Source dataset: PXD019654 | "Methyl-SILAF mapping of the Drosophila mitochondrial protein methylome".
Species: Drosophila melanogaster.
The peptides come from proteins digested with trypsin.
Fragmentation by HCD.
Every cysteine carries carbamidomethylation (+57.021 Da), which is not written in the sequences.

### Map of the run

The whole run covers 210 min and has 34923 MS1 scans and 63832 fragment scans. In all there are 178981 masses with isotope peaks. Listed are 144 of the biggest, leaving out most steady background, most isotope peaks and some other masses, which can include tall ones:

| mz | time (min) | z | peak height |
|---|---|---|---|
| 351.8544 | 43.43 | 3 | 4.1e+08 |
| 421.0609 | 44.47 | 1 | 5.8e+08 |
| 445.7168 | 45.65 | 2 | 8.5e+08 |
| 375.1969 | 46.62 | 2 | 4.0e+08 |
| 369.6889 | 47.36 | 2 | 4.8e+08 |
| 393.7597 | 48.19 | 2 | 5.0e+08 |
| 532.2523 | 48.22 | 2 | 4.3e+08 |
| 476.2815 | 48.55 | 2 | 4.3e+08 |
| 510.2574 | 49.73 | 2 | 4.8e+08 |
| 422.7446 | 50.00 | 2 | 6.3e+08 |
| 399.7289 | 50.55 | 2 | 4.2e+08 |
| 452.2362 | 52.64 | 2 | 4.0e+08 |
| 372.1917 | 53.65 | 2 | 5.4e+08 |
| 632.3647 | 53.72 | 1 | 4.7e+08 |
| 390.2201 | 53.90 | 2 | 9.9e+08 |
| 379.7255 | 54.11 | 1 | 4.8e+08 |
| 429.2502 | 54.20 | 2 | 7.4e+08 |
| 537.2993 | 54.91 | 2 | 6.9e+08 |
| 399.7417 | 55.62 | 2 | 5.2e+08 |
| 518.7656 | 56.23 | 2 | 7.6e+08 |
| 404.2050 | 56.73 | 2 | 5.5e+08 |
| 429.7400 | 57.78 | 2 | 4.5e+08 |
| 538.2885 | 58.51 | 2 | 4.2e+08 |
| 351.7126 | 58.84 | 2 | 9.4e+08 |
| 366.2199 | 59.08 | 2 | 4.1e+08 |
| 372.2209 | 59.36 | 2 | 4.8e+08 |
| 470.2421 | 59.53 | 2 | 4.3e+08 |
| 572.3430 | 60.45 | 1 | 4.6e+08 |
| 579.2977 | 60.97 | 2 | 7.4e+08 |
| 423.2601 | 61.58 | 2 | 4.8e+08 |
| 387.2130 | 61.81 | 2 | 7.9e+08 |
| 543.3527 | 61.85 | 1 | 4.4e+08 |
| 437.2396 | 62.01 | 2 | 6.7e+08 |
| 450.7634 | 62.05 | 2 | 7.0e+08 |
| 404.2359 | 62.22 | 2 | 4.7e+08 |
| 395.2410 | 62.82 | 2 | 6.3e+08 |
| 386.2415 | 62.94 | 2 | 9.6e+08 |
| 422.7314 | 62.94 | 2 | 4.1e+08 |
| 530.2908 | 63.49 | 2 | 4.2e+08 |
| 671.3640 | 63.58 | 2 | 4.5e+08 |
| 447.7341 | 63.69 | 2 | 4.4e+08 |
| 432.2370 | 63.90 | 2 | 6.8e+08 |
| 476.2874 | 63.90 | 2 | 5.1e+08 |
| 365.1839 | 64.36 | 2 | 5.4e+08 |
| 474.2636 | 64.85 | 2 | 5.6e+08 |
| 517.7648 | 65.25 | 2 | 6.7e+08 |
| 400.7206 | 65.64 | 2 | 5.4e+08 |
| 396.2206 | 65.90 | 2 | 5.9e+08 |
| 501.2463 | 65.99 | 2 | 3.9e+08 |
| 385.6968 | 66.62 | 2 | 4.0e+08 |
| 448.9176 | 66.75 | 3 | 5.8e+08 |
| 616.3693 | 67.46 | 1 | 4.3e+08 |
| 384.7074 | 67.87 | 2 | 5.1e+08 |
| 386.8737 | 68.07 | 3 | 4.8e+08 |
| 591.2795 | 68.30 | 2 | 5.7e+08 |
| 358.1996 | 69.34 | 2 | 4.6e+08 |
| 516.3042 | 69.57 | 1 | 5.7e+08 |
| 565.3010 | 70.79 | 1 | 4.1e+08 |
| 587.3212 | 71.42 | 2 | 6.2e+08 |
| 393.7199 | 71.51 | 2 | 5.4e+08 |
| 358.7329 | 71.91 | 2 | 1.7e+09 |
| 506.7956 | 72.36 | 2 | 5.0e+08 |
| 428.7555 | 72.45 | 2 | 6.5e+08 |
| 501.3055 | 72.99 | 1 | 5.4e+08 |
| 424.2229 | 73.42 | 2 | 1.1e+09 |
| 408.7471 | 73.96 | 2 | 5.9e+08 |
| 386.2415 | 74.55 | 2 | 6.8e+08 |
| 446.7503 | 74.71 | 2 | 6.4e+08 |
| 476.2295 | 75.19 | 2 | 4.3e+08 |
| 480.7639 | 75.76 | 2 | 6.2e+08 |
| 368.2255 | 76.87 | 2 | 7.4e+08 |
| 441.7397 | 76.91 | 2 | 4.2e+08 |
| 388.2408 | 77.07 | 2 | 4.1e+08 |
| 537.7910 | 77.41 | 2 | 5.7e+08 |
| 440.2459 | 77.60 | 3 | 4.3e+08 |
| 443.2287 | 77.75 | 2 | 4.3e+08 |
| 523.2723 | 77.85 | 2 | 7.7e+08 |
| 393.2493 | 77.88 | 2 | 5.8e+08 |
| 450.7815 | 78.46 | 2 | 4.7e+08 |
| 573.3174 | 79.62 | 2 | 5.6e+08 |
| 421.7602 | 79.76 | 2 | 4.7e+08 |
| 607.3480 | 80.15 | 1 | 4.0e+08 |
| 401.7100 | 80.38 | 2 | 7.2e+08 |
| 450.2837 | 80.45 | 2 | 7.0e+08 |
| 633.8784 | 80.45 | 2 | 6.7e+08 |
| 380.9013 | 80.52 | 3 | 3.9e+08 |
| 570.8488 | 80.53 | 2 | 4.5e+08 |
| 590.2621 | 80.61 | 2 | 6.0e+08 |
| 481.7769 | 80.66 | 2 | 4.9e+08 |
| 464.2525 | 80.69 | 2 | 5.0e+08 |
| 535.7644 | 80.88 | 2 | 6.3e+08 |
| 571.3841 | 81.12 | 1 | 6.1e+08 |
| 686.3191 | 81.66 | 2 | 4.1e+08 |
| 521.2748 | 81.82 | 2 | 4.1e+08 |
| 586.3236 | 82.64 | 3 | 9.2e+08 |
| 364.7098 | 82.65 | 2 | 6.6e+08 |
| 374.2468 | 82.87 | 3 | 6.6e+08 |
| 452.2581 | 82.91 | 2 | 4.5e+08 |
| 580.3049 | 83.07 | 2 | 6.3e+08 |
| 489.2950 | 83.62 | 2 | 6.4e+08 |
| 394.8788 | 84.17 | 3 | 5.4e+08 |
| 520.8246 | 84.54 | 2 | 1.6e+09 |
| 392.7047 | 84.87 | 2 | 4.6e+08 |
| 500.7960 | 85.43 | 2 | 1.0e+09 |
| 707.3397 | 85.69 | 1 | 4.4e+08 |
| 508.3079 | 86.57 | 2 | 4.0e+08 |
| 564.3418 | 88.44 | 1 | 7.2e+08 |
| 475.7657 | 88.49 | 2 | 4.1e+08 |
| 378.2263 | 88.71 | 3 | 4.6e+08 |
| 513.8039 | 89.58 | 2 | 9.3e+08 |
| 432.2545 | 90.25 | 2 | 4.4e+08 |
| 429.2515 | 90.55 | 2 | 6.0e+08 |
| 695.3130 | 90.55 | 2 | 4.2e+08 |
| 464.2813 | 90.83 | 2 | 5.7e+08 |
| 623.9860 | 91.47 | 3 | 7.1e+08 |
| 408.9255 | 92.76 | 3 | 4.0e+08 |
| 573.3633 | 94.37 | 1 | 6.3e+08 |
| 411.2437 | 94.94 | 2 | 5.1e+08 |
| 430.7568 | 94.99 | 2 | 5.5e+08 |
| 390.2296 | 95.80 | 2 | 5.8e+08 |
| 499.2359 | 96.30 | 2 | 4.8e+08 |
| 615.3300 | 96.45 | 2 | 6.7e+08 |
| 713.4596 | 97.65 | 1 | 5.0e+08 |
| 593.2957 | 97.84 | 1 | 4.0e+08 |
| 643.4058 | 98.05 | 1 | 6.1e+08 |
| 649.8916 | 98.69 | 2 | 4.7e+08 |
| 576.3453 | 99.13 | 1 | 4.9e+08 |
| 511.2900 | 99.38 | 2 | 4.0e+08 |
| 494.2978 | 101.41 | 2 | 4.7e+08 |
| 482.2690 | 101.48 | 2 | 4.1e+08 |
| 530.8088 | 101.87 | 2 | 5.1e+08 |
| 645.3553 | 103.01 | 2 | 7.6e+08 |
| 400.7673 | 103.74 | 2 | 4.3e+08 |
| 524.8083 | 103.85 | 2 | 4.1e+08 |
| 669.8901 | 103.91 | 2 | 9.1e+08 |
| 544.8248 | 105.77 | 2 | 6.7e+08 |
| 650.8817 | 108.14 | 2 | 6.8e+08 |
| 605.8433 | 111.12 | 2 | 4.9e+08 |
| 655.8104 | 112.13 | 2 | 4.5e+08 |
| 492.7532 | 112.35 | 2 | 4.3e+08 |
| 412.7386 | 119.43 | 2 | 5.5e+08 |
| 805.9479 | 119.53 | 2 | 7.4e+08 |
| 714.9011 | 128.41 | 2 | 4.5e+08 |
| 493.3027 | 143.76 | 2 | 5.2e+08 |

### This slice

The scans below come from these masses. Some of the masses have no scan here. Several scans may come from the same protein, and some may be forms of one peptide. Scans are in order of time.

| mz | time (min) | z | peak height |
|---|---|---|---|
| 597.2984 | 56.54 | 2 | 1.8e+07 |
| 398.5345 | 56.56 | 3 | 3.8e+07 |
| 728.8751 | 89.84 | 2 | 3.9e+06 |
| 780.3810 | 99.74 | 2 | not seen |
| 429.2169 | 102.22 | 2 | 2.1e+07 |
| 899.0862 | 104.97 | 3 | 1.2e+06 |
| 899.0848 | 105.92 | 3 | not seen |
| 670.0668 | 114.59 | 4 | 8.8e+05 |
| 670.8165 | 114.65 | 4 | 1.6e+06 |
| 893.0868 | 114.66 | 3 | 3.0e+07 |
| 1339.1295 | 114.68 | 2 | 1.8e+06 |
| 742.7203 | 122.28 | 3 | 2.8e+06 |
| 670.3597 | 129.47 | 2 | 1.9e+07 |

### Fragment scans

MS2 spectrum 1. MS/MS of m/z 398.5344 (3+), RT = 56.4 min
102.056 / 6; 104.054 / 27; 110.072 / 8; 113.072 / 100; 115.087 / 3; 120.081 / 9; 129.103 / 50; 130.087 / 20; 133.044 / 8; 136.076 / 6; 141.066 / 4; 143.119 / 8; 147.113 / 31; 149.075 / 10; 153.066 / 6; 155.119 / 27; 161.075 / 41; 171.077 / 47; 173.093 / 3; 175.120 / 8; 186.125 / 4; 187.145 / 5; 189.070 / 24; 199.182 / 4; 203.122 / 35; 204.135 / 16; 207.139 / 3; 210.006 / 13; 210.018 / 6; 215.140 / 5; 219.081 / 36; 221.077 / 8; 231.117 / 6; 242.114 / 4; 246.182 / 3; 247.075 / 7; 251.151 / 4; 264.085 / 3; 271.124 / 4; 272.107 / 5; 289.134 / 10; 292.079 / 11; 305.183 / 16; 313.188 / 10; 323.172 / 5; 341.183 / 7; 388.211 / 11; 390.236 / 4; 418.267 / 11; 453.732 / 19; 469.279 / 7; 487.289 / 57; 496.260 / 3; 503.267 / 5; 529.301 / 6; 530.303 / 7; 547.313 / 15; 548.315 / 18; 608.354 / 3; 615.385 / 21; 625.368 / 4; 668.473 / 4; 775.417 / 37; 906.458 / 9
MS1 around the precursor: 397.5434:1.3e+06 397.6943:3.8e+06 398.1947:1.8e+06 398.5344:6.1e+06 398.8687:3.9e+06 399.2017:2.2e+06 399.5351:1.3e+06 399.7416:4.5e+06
Likeliest peptide: GMVMCKPGSVK (prob. 99%)
From: Elongation factor Tu (mEFTu1, A1Z9E3)
Explained peaks:
m/z 104.05: M immonium
m/z 129.10: y1-H2O
m/z 130.09: y1-NH3
m/z 133.04: C(cam) immonium
m/z 147.11: y1
m/z 161.08: a2
m/z 189.07: b2
m/z 242.11: internal PGS
m/z 246.18: y2
m/z 341.18: internal PGSV
m/z 388.21: y7^2
m/z 390.24: y4
m/z 453.73: y8^2
m/z 469.28: y5-H2O
m/z 487.29: y5
m/z 503.27: y9^2
m/z 615.39: y6
m/z 775.42: y7
m/z 906.46: y8

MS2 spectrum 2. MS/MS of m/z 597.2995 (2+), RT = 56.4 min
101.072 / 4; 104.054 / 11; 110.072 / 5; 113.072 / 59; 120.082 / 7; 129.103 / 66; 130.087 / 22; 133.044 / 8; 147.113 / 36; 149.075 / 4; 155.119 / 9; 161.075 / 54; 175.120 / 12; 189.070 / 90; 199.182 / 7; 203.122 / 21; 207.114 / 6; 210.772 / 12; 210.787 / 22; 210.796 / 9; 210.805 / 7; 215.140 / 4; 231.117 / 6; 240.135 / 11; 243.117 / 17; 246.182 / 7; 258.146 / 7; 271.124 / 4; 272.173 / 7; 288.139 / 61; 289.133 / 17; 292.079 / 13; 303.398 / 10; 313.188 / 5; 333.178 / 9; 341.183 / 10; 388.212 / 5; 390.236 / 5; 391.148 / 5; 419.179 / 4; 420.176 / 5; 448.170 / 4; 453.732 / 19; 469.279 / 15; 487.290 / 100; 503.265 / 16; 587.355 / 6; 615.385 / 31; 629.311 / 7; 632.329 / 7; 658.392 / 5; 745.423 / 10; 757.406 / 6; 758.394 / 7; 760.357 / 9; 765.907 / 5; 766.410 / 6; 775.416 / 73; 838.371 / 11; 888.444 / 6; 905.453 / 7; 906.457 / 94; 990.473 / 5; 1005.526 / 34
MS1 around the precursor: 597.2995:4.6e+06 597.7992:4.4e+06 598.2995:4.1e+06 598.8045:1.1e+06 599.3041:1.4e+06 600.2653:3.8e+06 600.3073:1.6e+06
Same neutral mass as scan 1, in a different charge state and at about the same time. Recurring here: that scan's y4, y5, y6, y7, y7^2, y8, y8^2 and y9^2.
Likeliest peptide: GMVMCKPGSVK (prob. 99%)
From: Elongation factor Tu (mEFTu1, A1Z9E3)
Explained peaks:
m/z 104.05: M immonium
m/z 129.10: y1-H2O
m/z 130.09: y1-NH3
m/z 133.04: C(cam) immonium
m/z 147.11: y1
m/z 161.08: a2
m/z 189.07: b2
m/z 203.12: internal MV-CO
m/z 231.12: internal MV
m/z 246.18: y2
m/z 288.14: b3
m/z 289.13: internal CK
m/z 292.08: internal MC
m/z 341.18: internal PGSV
m/z 388.21: y7^2
m/z 390.24: y4
m/z 391.15: internal VMC
m/z 419.18: b4
m/z 420.18: internal MCK
m/z 453.73: y8^2
m/z 469.28: y5-H2O
m/z 487.29: y5
m/z 503.27: y9^2
m/z 615.39: y6
m/z 757.41: y7-H2O
m/z 758.39: y7-NH3
m/z 775.42: y7
m/z 888.44: y8-H2O
m/z 906.46: y8
m/z 1005.53: y9

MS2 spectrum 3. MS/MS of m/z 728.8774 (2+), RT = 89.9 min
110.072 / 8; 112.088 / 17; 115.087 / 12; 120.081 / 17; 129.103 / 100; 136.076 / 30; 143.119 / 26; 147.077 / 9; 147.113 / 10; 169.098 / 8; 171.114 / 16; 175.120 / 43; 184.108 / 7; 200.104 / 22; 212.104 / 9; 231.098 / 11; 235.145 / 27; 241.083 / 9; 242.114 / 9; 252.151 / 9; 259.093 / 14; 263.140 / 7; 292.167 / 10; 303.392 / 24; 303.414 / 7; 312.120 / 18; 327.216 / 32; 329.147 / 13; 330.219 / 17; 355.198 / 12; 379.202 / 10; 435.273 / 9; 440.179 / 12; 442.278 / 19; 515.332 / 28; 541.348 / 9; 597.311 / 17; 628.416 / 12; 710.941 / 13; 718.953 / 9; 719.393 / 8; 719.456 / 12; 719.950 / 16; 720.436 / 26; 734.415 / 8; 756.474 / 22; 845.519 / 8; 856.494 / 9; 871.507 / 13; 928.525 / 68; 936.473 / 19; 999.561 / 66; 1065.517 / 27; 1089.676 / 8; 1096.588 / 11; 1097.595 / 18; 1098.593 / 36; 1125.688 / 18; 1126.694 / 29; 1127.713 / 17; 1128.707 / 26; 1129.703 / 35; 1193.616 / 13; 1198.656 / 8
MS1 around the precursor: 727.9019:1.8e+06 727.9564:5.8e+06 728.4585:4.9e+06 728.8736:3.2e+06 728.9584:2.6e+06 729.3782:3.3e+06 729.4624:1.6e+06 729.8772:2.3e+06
Likeliest peptide: EEAQAGDQLGALVR (prob. 99%)
From: Elongation factor Tu (mEFTu1, A1Z9E3)
Explained peaks:
m/z 112.09: R-NH3 immonium
m/z 175.12: y1
m/z 231.10: a2
m/z 241.08: b2-H2O
m/z 259.09: b2
m/z 312.12: b3-H2O
m/z 329.15: internal EAQ
m/z 440.18: b4-H2O
m/z 515.33: y5
m/z 628.42: y6
m/z 756.47: y7
m/z 871.51: y8
m/z 928.53: y9
m/z 999.56: y10
m/z 1198.66: y12

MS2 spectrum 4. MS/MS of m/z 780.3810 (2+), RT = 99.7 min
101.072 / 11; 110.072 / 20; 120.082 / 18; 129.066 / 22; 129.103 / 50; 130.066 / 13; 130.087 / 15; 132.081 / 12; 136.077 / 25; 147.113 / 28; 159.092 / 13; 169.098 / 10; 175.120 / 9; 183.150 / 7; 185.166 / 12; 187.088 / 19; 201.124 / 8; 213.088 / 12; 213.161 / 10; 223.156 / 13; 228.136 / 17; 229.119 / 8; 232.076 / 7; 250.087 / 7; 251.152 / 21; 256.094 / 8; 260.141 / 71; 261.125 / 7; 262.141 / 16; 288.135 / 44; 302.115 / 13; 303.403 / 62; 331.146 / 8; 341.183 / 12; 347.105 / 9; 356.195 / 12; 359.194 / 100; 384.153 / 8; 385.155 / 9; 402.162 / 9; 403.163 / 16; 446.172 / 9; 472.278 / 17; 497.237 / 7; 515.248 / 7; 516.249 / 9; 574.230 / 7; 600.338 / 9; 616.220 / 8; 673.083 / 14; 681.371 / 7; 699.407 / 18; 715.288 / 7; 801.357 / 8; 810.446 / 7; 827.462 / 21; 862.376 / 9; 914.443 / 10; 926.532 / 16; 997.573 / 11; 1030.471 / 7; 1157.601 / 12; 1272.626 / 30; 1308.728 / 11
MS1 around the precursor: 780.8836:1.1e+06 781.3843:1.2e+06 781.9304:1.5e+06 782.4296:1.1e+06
Likeliest peptide: TWDCAVQVQIPDK (prob. 99%)
From: Elongation factor Tu (mEFTu1, A1Z9E3)
Explained peaks:
m/z 101.07: Q immonium
m/z 129.10: y1-H2O
m/z 130.09: y1-NH3
m/z 147.11: y1
m/z 159.09: W immonium
m/z 213.09: internal PD
m/z 228.14: internal VQ
m/z 232.08: internal CA
m/z 260.14: a2
m/z 262.14: y2
m/z 288.14: b2
m/z 302.12: internal WD
m/z 331.15: internal CAV
m/z 341.18: y3-H2O
m/z 347.11: internal DCA
m/z 356.20: internal QVQ
m/z 359.19: y3
m/z 385.16: b3-H2O
m/z 403.16: b3
m/z 446.17: internal DCAV
m/z 472.28: y4
m/z 600.34: y5
m/z 616.22: b5-H2O
m/z 699.41: y6
m/z 715.29: b6-H2O
m/z 810.45: y7-NH3
m/z 827.46: y7
m/z 926.53: y8
m/z 997.57: y9
m/z 1157.60: y10
m/z 1272.63: y11

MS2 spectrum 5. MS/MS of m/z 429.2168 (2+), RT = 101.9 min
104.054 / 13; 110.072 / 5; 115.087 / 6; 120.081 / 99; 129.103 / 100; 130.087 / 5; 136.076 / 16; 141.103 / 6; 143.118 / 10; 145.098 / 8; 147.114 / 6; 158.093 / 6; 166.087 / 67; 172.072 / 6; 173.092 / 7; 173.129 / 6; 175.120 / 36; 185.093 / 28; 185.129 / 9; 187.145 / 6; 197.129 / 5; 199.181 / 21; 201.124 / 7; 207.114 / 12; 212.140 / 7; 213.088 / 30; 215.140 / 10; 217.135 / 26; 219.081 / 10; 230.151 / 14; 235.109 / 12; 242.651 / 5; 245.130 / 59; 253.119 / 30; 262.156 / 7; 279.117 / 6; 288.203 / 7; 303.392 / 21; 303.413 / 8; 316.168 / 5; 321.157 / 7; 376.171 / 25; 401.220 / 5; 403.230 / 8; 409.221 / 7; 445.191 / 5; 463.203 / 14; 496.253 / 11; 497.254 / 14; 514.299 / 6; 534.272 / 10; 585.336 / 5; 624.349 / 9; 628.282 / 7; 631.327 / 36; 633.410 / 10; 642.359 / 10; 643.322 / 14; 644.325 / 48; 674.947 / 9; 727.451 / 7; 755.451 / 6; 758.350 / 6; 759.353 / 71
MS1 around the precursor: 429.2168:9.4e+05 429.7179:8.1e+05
Likeliest peptide: TKPFMSF (prob. 75%); or something unlisted (prob. 25%)
From: Elongation factor Tu (mEFTu1, A1Z9E3), if the peptide is right
Explained peaks:
m/z 104.05: M immonium
m/z 120.08: F immonium
m/z 166.09: y1
m/z 212.14: b2-H2O
m/z 230.15: b2
m/z 235.11: y2-H2O
m/z 253.12: y2
m/z 376.17: internal PFM
m/z 463.20: internal PFMS
m/z 628.28: y5

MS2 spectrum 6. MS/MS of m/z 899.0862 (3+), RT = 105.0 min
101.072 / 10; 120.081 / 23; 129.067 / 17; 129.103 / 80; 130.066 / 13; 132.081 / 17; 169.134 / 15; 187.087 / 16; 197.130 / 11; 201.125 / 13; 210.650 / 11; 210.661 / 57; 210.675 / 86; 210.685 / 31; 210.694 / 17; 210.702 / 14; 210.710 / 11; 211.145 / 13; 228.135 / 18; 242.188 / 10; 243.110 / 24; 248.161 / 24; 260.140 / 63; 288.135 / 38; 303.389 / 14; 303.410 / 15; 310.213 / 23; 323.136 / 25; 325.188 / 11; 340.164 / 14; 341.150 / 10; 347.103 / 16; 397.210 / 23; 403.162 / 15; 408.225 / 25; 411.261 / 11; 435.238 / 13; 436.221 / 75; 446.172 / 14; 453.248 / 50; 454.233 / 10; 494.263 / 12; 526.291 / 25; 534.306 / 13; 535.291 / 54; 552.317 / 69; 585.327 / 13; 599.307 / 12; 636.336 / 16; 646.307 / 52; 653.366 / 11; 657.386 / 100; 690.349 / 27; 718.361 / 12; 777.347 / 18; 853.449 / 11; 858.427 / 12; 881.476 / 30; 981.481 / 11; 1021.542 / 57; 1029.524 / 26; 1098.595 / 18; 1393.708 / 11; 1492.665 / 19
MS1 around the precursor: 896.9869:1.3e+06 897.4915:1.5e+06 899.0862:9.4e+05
Likeliest peptide: TWDCAVQVQIPDKEM[Oxidation]VMPGEDTK selected as M+2 (prob. 85%); or something unlisted (prob. 15%)
From: Elongation factor Tu (mEFTu1, A1Z9E3)
Explained peaks:
m/z 101.07: Q immonium
m/z 129.10: y1-H2O
m/z 248.16: y2
m/z 260.14: a2
m/z 288.14: b2
m/z 403.16: b3
m/z 646.31: y6
m/z 777.35: y7
m/z 1492.67: y13

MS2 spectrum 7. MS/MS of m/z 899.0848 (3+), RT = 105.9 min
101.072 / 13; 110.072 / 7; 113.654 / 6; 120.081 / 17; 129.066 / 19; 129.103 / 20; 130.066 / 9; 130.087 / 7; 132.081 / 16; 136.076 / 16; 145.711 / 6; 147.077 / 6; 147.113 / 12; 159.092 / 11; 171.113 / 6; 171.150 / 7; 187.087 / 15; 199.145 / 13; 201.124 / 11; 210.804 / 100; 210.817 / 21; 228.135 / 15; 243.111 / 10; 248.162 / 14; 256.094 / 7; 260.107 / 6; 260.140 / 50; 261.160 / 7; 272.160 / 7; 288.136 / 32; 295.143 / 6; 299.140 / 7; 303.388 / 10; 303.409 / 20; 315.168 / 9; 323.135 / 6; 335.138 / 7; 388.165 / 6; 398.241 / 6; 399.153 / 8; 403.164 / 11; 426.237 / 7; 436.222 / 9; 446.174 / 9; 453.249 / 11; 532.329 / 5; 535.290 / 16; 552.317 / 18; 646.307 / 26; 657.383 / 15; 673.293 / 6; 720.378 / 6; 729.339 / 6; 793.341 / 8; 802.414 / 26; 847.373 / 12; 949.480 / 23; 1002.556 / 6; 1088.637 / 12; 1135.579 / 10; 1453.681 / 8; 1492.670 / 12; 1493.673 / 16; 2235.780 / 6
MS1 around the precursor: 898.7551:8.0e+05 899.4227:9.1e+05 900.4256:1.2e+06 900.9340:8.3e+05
Likeliest peptide: TWDCAVQVQIPDKEMVM[Oxidation]PGEDTK selected as M+2 (prob. 85%); or something unlisted (prob. 15%)
From: Elongation factor Tu (mEFTu1, A1Z9E3)
Explained peaks:
m/z 101.07: Q immonium
m/z 129.10: y1-H2O
m/z 130.09: y1-NH3
m/z 147.11: y1
m/z 159.09: W immonium
m/z 248.16: y2
m/z 260.14: a2
m/z 288.14: b2
m/z 398.24: internal AVQV
m/z 399.15: internal PGED
m/z 403.16: b3
m/z 446.17: internal DCAV
m/z 646.31: y6
m/z 793.34: y7
m/z 1492.67: y13
m/z 1493.67: y13+i

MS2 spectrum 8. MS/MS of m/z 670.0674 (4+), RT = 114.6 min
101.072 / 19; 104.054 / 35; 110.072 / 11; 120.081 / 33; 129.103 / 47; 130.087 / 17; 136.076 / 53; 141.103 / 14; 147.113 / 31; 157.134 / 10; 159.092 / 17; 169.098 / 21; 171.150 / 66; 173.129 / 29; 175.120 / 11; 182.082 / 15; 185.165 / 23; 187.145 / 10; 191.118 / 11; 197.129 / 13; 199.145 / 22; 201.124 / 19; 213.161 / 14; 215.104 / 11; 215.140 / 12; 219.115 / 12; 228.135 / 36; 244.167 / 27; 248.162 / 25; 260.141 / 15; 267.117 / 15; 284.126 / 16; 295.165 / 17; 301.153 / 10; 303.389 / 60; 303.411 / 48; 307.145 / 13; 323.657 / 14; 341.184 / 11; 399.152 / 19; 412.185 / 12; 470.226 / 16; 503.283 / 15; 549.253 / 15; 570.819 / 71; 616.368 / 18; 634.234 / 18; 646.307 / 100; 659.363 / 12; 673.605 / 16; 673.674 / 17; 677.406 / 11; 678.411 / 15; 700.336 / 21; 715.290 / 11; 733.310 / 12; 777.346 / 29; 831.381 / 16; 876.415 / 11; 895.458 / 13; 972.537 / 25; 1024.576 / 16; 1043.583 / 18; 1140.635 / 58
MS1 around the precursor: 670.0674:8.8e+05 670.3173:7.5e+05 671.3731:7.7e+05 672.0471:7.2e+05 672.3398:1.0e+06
Likeliest peptide: TWDCAVQVQIPDKEMVMPGEDTK (prob. 90%)
From: Elongation factor Tu (mEFTu1, A1Z9E3)
Explained peaks:
m/z 101.07: Q immonium
m/z 104.05: M immonium
m/z 129.10: y1-H2O
m/z 130.09: y1-NH3
m/z 147.11: y1
m/z 159.09: W immonium
m/z 248.16: y2
m/z 260.14: a2
m/z 284.13: internal PGE
m/z 323.66: y6^2
m/z 341.18: internal PDK
m/z 399.15: internal PGED
m/z 470.23: internal PDKE
m/z 549.25: y5
m/z 634.23: b5
m/z 646.31: y6
m/z 700.34: internal PDKEMV
m/z 715.29: b6-H2O
m/z 777.35: y7
m/z 876.42: y8

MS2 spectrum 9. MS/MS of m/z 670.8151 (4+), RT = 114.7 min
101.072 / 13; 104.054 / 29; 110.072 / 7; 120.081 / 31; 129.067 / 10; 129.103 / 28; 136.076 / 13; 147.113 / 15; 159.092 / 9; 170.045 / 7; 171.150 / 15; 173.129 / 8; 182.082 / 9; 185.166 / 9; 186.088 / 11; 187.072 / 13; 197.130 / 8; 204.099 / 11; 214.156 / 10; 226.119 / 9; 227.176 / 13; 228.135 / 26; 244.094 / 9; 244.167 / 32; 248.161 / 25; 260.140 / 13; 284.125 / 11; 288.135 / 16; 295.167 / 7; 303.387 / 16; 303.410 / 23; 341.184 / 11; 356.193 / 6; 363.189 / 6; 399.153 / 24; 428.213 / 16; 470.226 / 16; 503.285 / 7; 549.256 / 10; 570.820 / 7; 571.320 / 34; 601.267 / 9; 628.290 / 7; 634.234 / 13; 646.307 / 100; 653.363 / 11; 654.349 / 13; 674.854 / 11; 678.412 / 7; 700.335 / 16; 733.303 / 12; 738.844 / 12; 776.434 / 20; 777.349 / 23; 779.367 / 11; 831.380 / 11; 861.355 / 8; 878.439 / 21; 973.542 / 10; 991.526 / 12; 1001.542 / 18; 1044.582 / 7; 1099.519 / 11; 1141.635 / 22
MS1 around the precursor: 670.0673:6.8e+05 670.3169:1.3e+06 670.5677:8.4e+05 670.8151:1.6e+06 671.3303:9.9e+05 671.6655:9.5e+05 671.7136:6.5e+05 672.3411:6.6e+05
Likeliest peptide: TWDCAVQVQIPDKEMVMPGEDTK selected as M+3 (prob. 50%); or TWDCAVQVQ[Deamidated]IPDKEMVMPGEDTK selected as M+2 (prob. 40%); or TWDCAVQ[Deamidated]VQIPDKEMVMPGEDTK selected as M+2 (prob. 5%)
From: Elongation factor Tu (mEFTu1, A1Z9E3)
Explained peaks (first sequence):
m/z 101.07: Q immonium
m/z 104.05: M immonium
m/z 129.10: y1-H2O
m/z 147.11: y1
m/z 159.09: W immonium
m/z 248.16: y2
m/z 260.14: a2
m/z 284.13: internal PGE
m/z 288.14: b2
m/z 341.18: internal PDK
m/z 356.19: internal QVQ
m/z 363.19: y3
m/z 399.15: internal PGED
m/z 470.23: internal PDKE
m/z 549.26: y5
m/z 601.27: internal PDKEM
m/z 628.29: y6-H2O
m/z 634.23: b5
m/z 646.31: y6
m/z 700.34: internal PDKEMV
m/z 733.30: b6
m/z 738.84: y13^2
m/z 777.35: y7
m/z 861.36: b7

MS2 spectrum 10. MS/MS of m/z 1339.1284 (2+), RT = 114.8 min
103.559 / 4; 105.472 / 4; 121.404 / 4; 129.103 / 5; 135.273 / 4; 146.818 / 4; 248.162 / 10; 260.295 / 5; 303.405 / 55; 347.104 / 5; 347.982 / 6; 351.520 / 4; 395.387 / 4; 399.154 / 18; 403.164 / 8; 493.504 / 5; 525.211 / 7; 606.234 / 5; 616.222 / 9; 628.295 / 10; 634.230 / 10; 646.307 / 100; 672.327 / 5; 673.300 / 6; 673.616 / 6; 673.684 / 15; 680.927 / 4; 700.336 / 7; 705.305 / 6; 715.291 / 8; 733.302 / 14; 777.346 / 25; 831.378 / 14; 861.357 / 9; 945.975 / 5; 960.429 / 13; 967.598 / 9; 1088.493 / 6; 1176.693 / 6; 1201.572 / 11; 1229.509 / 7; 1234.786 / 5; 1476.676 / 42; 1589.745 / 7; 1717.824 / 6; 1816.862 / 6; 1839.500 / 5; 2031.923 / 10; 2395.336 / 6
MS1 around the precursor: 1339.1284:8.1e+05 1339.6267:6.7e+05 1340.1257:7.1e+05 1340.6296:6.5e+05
Same neutral mass as scan 8, at another charge and at about the same time. Recurring here: scan 8's b5, y2, y6 and y7.
Likeliest peptide: TWDCAVQVQIPDKEMVMPGEDTK (prob. 90%)
From: Elongation factor Tu (mEFTu1, A1Z9E3)
Explained peaks:
m/z 129.10: y1-H2O
m/z 248.16: y2
m/z 347.10: internal DCA
m/z 399.15: internal PGED
m/z 403.16: b3
m/z 606.23: a5
m/z 616.22: b5-H2O
m/z 628.30: y6-H2O
m/z 634.23: b5
m/z 646.31: y6
m/z 700.34: internal PDKEMV
m/z 705.31: a6
m/z 715.29: b6-H2O
m/z 733.30: b6
m/z 777.35: y7
m/z 861.36: b7
m/z 960.43: b8
m/z 1088.49: b9
m/z 1201.57: b10
m/z 1476.68: y13
m/z 1589.75: y14
m/z 1717.82: y15
m/z 2031.92: b17

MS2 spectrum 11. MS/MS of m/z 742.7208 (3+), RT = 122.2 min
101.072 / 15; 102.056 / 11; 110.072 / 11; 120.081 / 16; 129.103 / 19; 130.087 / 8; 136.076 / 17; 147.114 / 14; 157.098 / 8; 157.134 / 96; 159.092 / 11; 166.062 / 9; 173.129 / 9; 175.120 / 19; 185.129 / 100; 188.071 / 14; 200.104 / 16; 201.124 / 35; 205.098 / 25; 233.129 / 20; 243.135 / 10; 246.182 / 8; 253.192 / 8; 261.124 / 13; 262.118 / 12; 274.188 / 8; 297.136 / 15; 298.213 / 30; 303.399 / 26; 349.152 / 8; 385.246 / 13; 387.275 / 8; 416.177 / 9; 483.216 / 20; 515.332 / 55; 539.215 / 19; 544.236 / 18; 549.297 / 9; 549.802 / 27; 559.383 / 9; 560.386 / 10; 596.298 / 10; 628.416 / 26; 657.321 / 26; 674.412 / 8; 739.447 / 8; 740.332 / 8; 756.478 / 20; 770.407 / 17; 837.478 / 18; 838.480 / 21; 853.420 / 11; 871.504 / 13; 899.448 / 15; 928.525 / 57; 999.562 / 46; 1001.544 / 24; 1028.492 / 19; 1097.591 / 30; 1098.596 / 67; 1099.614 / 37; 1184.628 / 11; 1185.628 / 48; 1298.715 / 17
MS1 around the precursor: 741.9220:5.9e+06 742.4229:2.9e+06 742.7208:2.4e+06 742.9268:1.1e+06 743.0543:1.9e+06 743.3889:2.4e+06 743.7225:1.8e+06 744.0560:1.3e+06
Compared with scan 3, this peptide measures about 769.40 Da heavier. Shared peaks include that scan's y1, y5, y6, y7, y8, y9 and y10. Shifted by that mass: that scan's b2 to 1028.49 (b8 here).
Likeliest peptide: MFHQILEEAQAGDQLGALVR (prob. 99%)
From: Elongation factor Tu (mEFTu1, A1Z9E3)
Explained peaks:
m/z 101.07: Q immonium
m/z 102.06: E immonium
m/z 110.07: H immonium
m/z 120.08: F immonium
m/z 175.12: y1
m/z 274.19: y2
m/z 387.28: y3
m/z 416.18: b3
m/z 515.33: y5
m/z 544.24: b4
m/z 628.42: y6
m/z 657.32: b5
m/z 739.45: y7-NH3
m/z 756.48: y7
m/z 770.41: b6
m/z 871.50: y8
m/z 899.45: b7
m/z 928.53: y9
m/z 999.56: y10
m/z 1028.49: b8

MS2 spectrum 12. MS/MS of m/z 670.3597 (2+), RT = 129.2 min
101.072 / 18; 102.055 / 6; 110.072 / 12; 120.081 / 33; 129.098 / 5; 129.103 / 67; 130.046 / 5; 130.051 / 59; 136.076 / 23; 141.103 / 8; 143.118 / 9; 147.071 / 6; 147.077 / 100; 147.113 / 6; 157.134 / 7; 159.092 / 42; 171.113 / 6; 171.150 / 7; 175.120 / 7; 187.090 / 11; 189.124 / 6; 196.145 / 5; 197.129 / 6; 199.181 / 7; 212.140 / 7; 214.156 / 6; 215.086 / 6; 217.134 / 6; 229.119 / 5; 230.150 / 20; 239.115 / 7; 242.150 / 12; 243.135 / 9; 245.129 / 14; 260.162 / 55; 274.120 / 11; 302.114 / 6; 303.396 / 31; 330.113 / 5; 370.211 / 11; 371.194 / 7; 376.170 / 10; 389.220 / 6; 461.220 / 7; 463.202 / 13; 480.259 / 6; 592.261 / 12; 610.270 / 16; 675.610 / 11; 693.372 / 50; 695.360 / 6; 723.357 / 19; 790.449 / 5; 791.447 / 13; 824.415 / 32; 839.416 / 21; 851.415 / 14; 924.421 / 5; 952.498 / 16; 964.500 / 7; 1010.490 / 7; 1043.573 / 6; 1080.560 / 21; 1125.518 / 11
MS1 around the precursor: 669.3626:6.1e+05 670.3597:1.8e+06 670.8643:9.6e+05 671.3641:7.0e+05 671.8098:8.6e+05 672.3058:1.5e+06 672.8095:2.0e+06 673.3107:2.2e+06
Likeliest peptide: TKPFMSFIQLQ (prob. 99%)
From: Elongation factor Tu (mEFTu1, A1Z9E3)
Explained peaks:
m/z 101.07: Q immonium
m/z 120.08: F immonium
m/z 130.05: y1-NH3
m/z 147.08: y1
m/z 212.14: b2-H2O
m/z 230.15: b2
m/z 242.15: y2-H2O
m/z 243.14: y2-NH3
m/z 260.16: y2
m/z 370.21: y3-H2O
m/z 371.19: y3-NH3
m/z 376.17: internal PFM
m/z 389.22: internal FIQ
m/z 463.20: internal PFMS
m/z 610.27: internal PFMSF
m/z 723.36: internal PFMSFI
m/z 839.42: b7
m/z 952.50: b8
m/z 1080.56: b9

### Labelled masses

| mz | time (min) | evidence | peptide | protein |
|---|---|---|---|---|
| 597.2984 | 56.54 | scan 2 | GMVMCKPGSVK | mEFTu1 |
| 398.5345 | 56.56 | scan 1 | GMVMCKPGSVK | mEFTu1 |
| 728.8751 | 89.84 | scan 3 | EEAQAGDQLGALVR | mEFTu1 |
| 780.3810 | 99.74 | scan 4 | TWDCAVQVQIPDK | mEFTu1 |
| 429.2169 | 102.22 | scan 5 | TKPFMSF (uncertain) | mEFTu1, if the peptide is right |
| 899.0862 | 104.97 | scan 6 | TWDCAVQVQIPDKEM[Oxidation]VMPGEDTK selected as M+2 | mEFTu1 |
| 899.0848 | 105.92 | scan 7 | TWDCAVQVQIPDKEMVM[Oxidation]PGEDTK selected as M+2 | mEFTu1 |
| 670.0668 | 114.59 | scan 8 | TWDCAVQVQIPDKEMVMPGEDTK | mEFTu1 |
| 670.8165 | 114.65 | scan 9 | TWDCAVQVQIPDKEMVMPGEDTK selected as M+3 (uncertain) | mEFTu1 |
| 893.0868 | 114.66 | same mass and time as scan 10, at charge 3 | TWDCAVQVQIPDKEMVMPGEDTK | mEFTu1 |
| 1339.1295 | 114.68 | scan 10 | TWDCAVQVQIPDKEMVMPGEDTK | mEFTu1 |
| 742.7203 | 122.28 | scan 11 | MFHQILEEAQAGDQLGALVR | mEFTu1 |
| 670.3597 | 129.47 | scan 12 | TKPFMSFIQLQ | mEFTu1 |

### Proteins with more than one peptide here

- Scans 1, 2, 3, 4, 6, 7, 8, 9, 10, 11 and 12: 6 peptides of Elongation factor Tu (mEFTu1, A1Z9E3). These scans cover residues 332-351, 361-371, 391-401 and 406-428 of its 489 residues. Scan 5 may belong here too.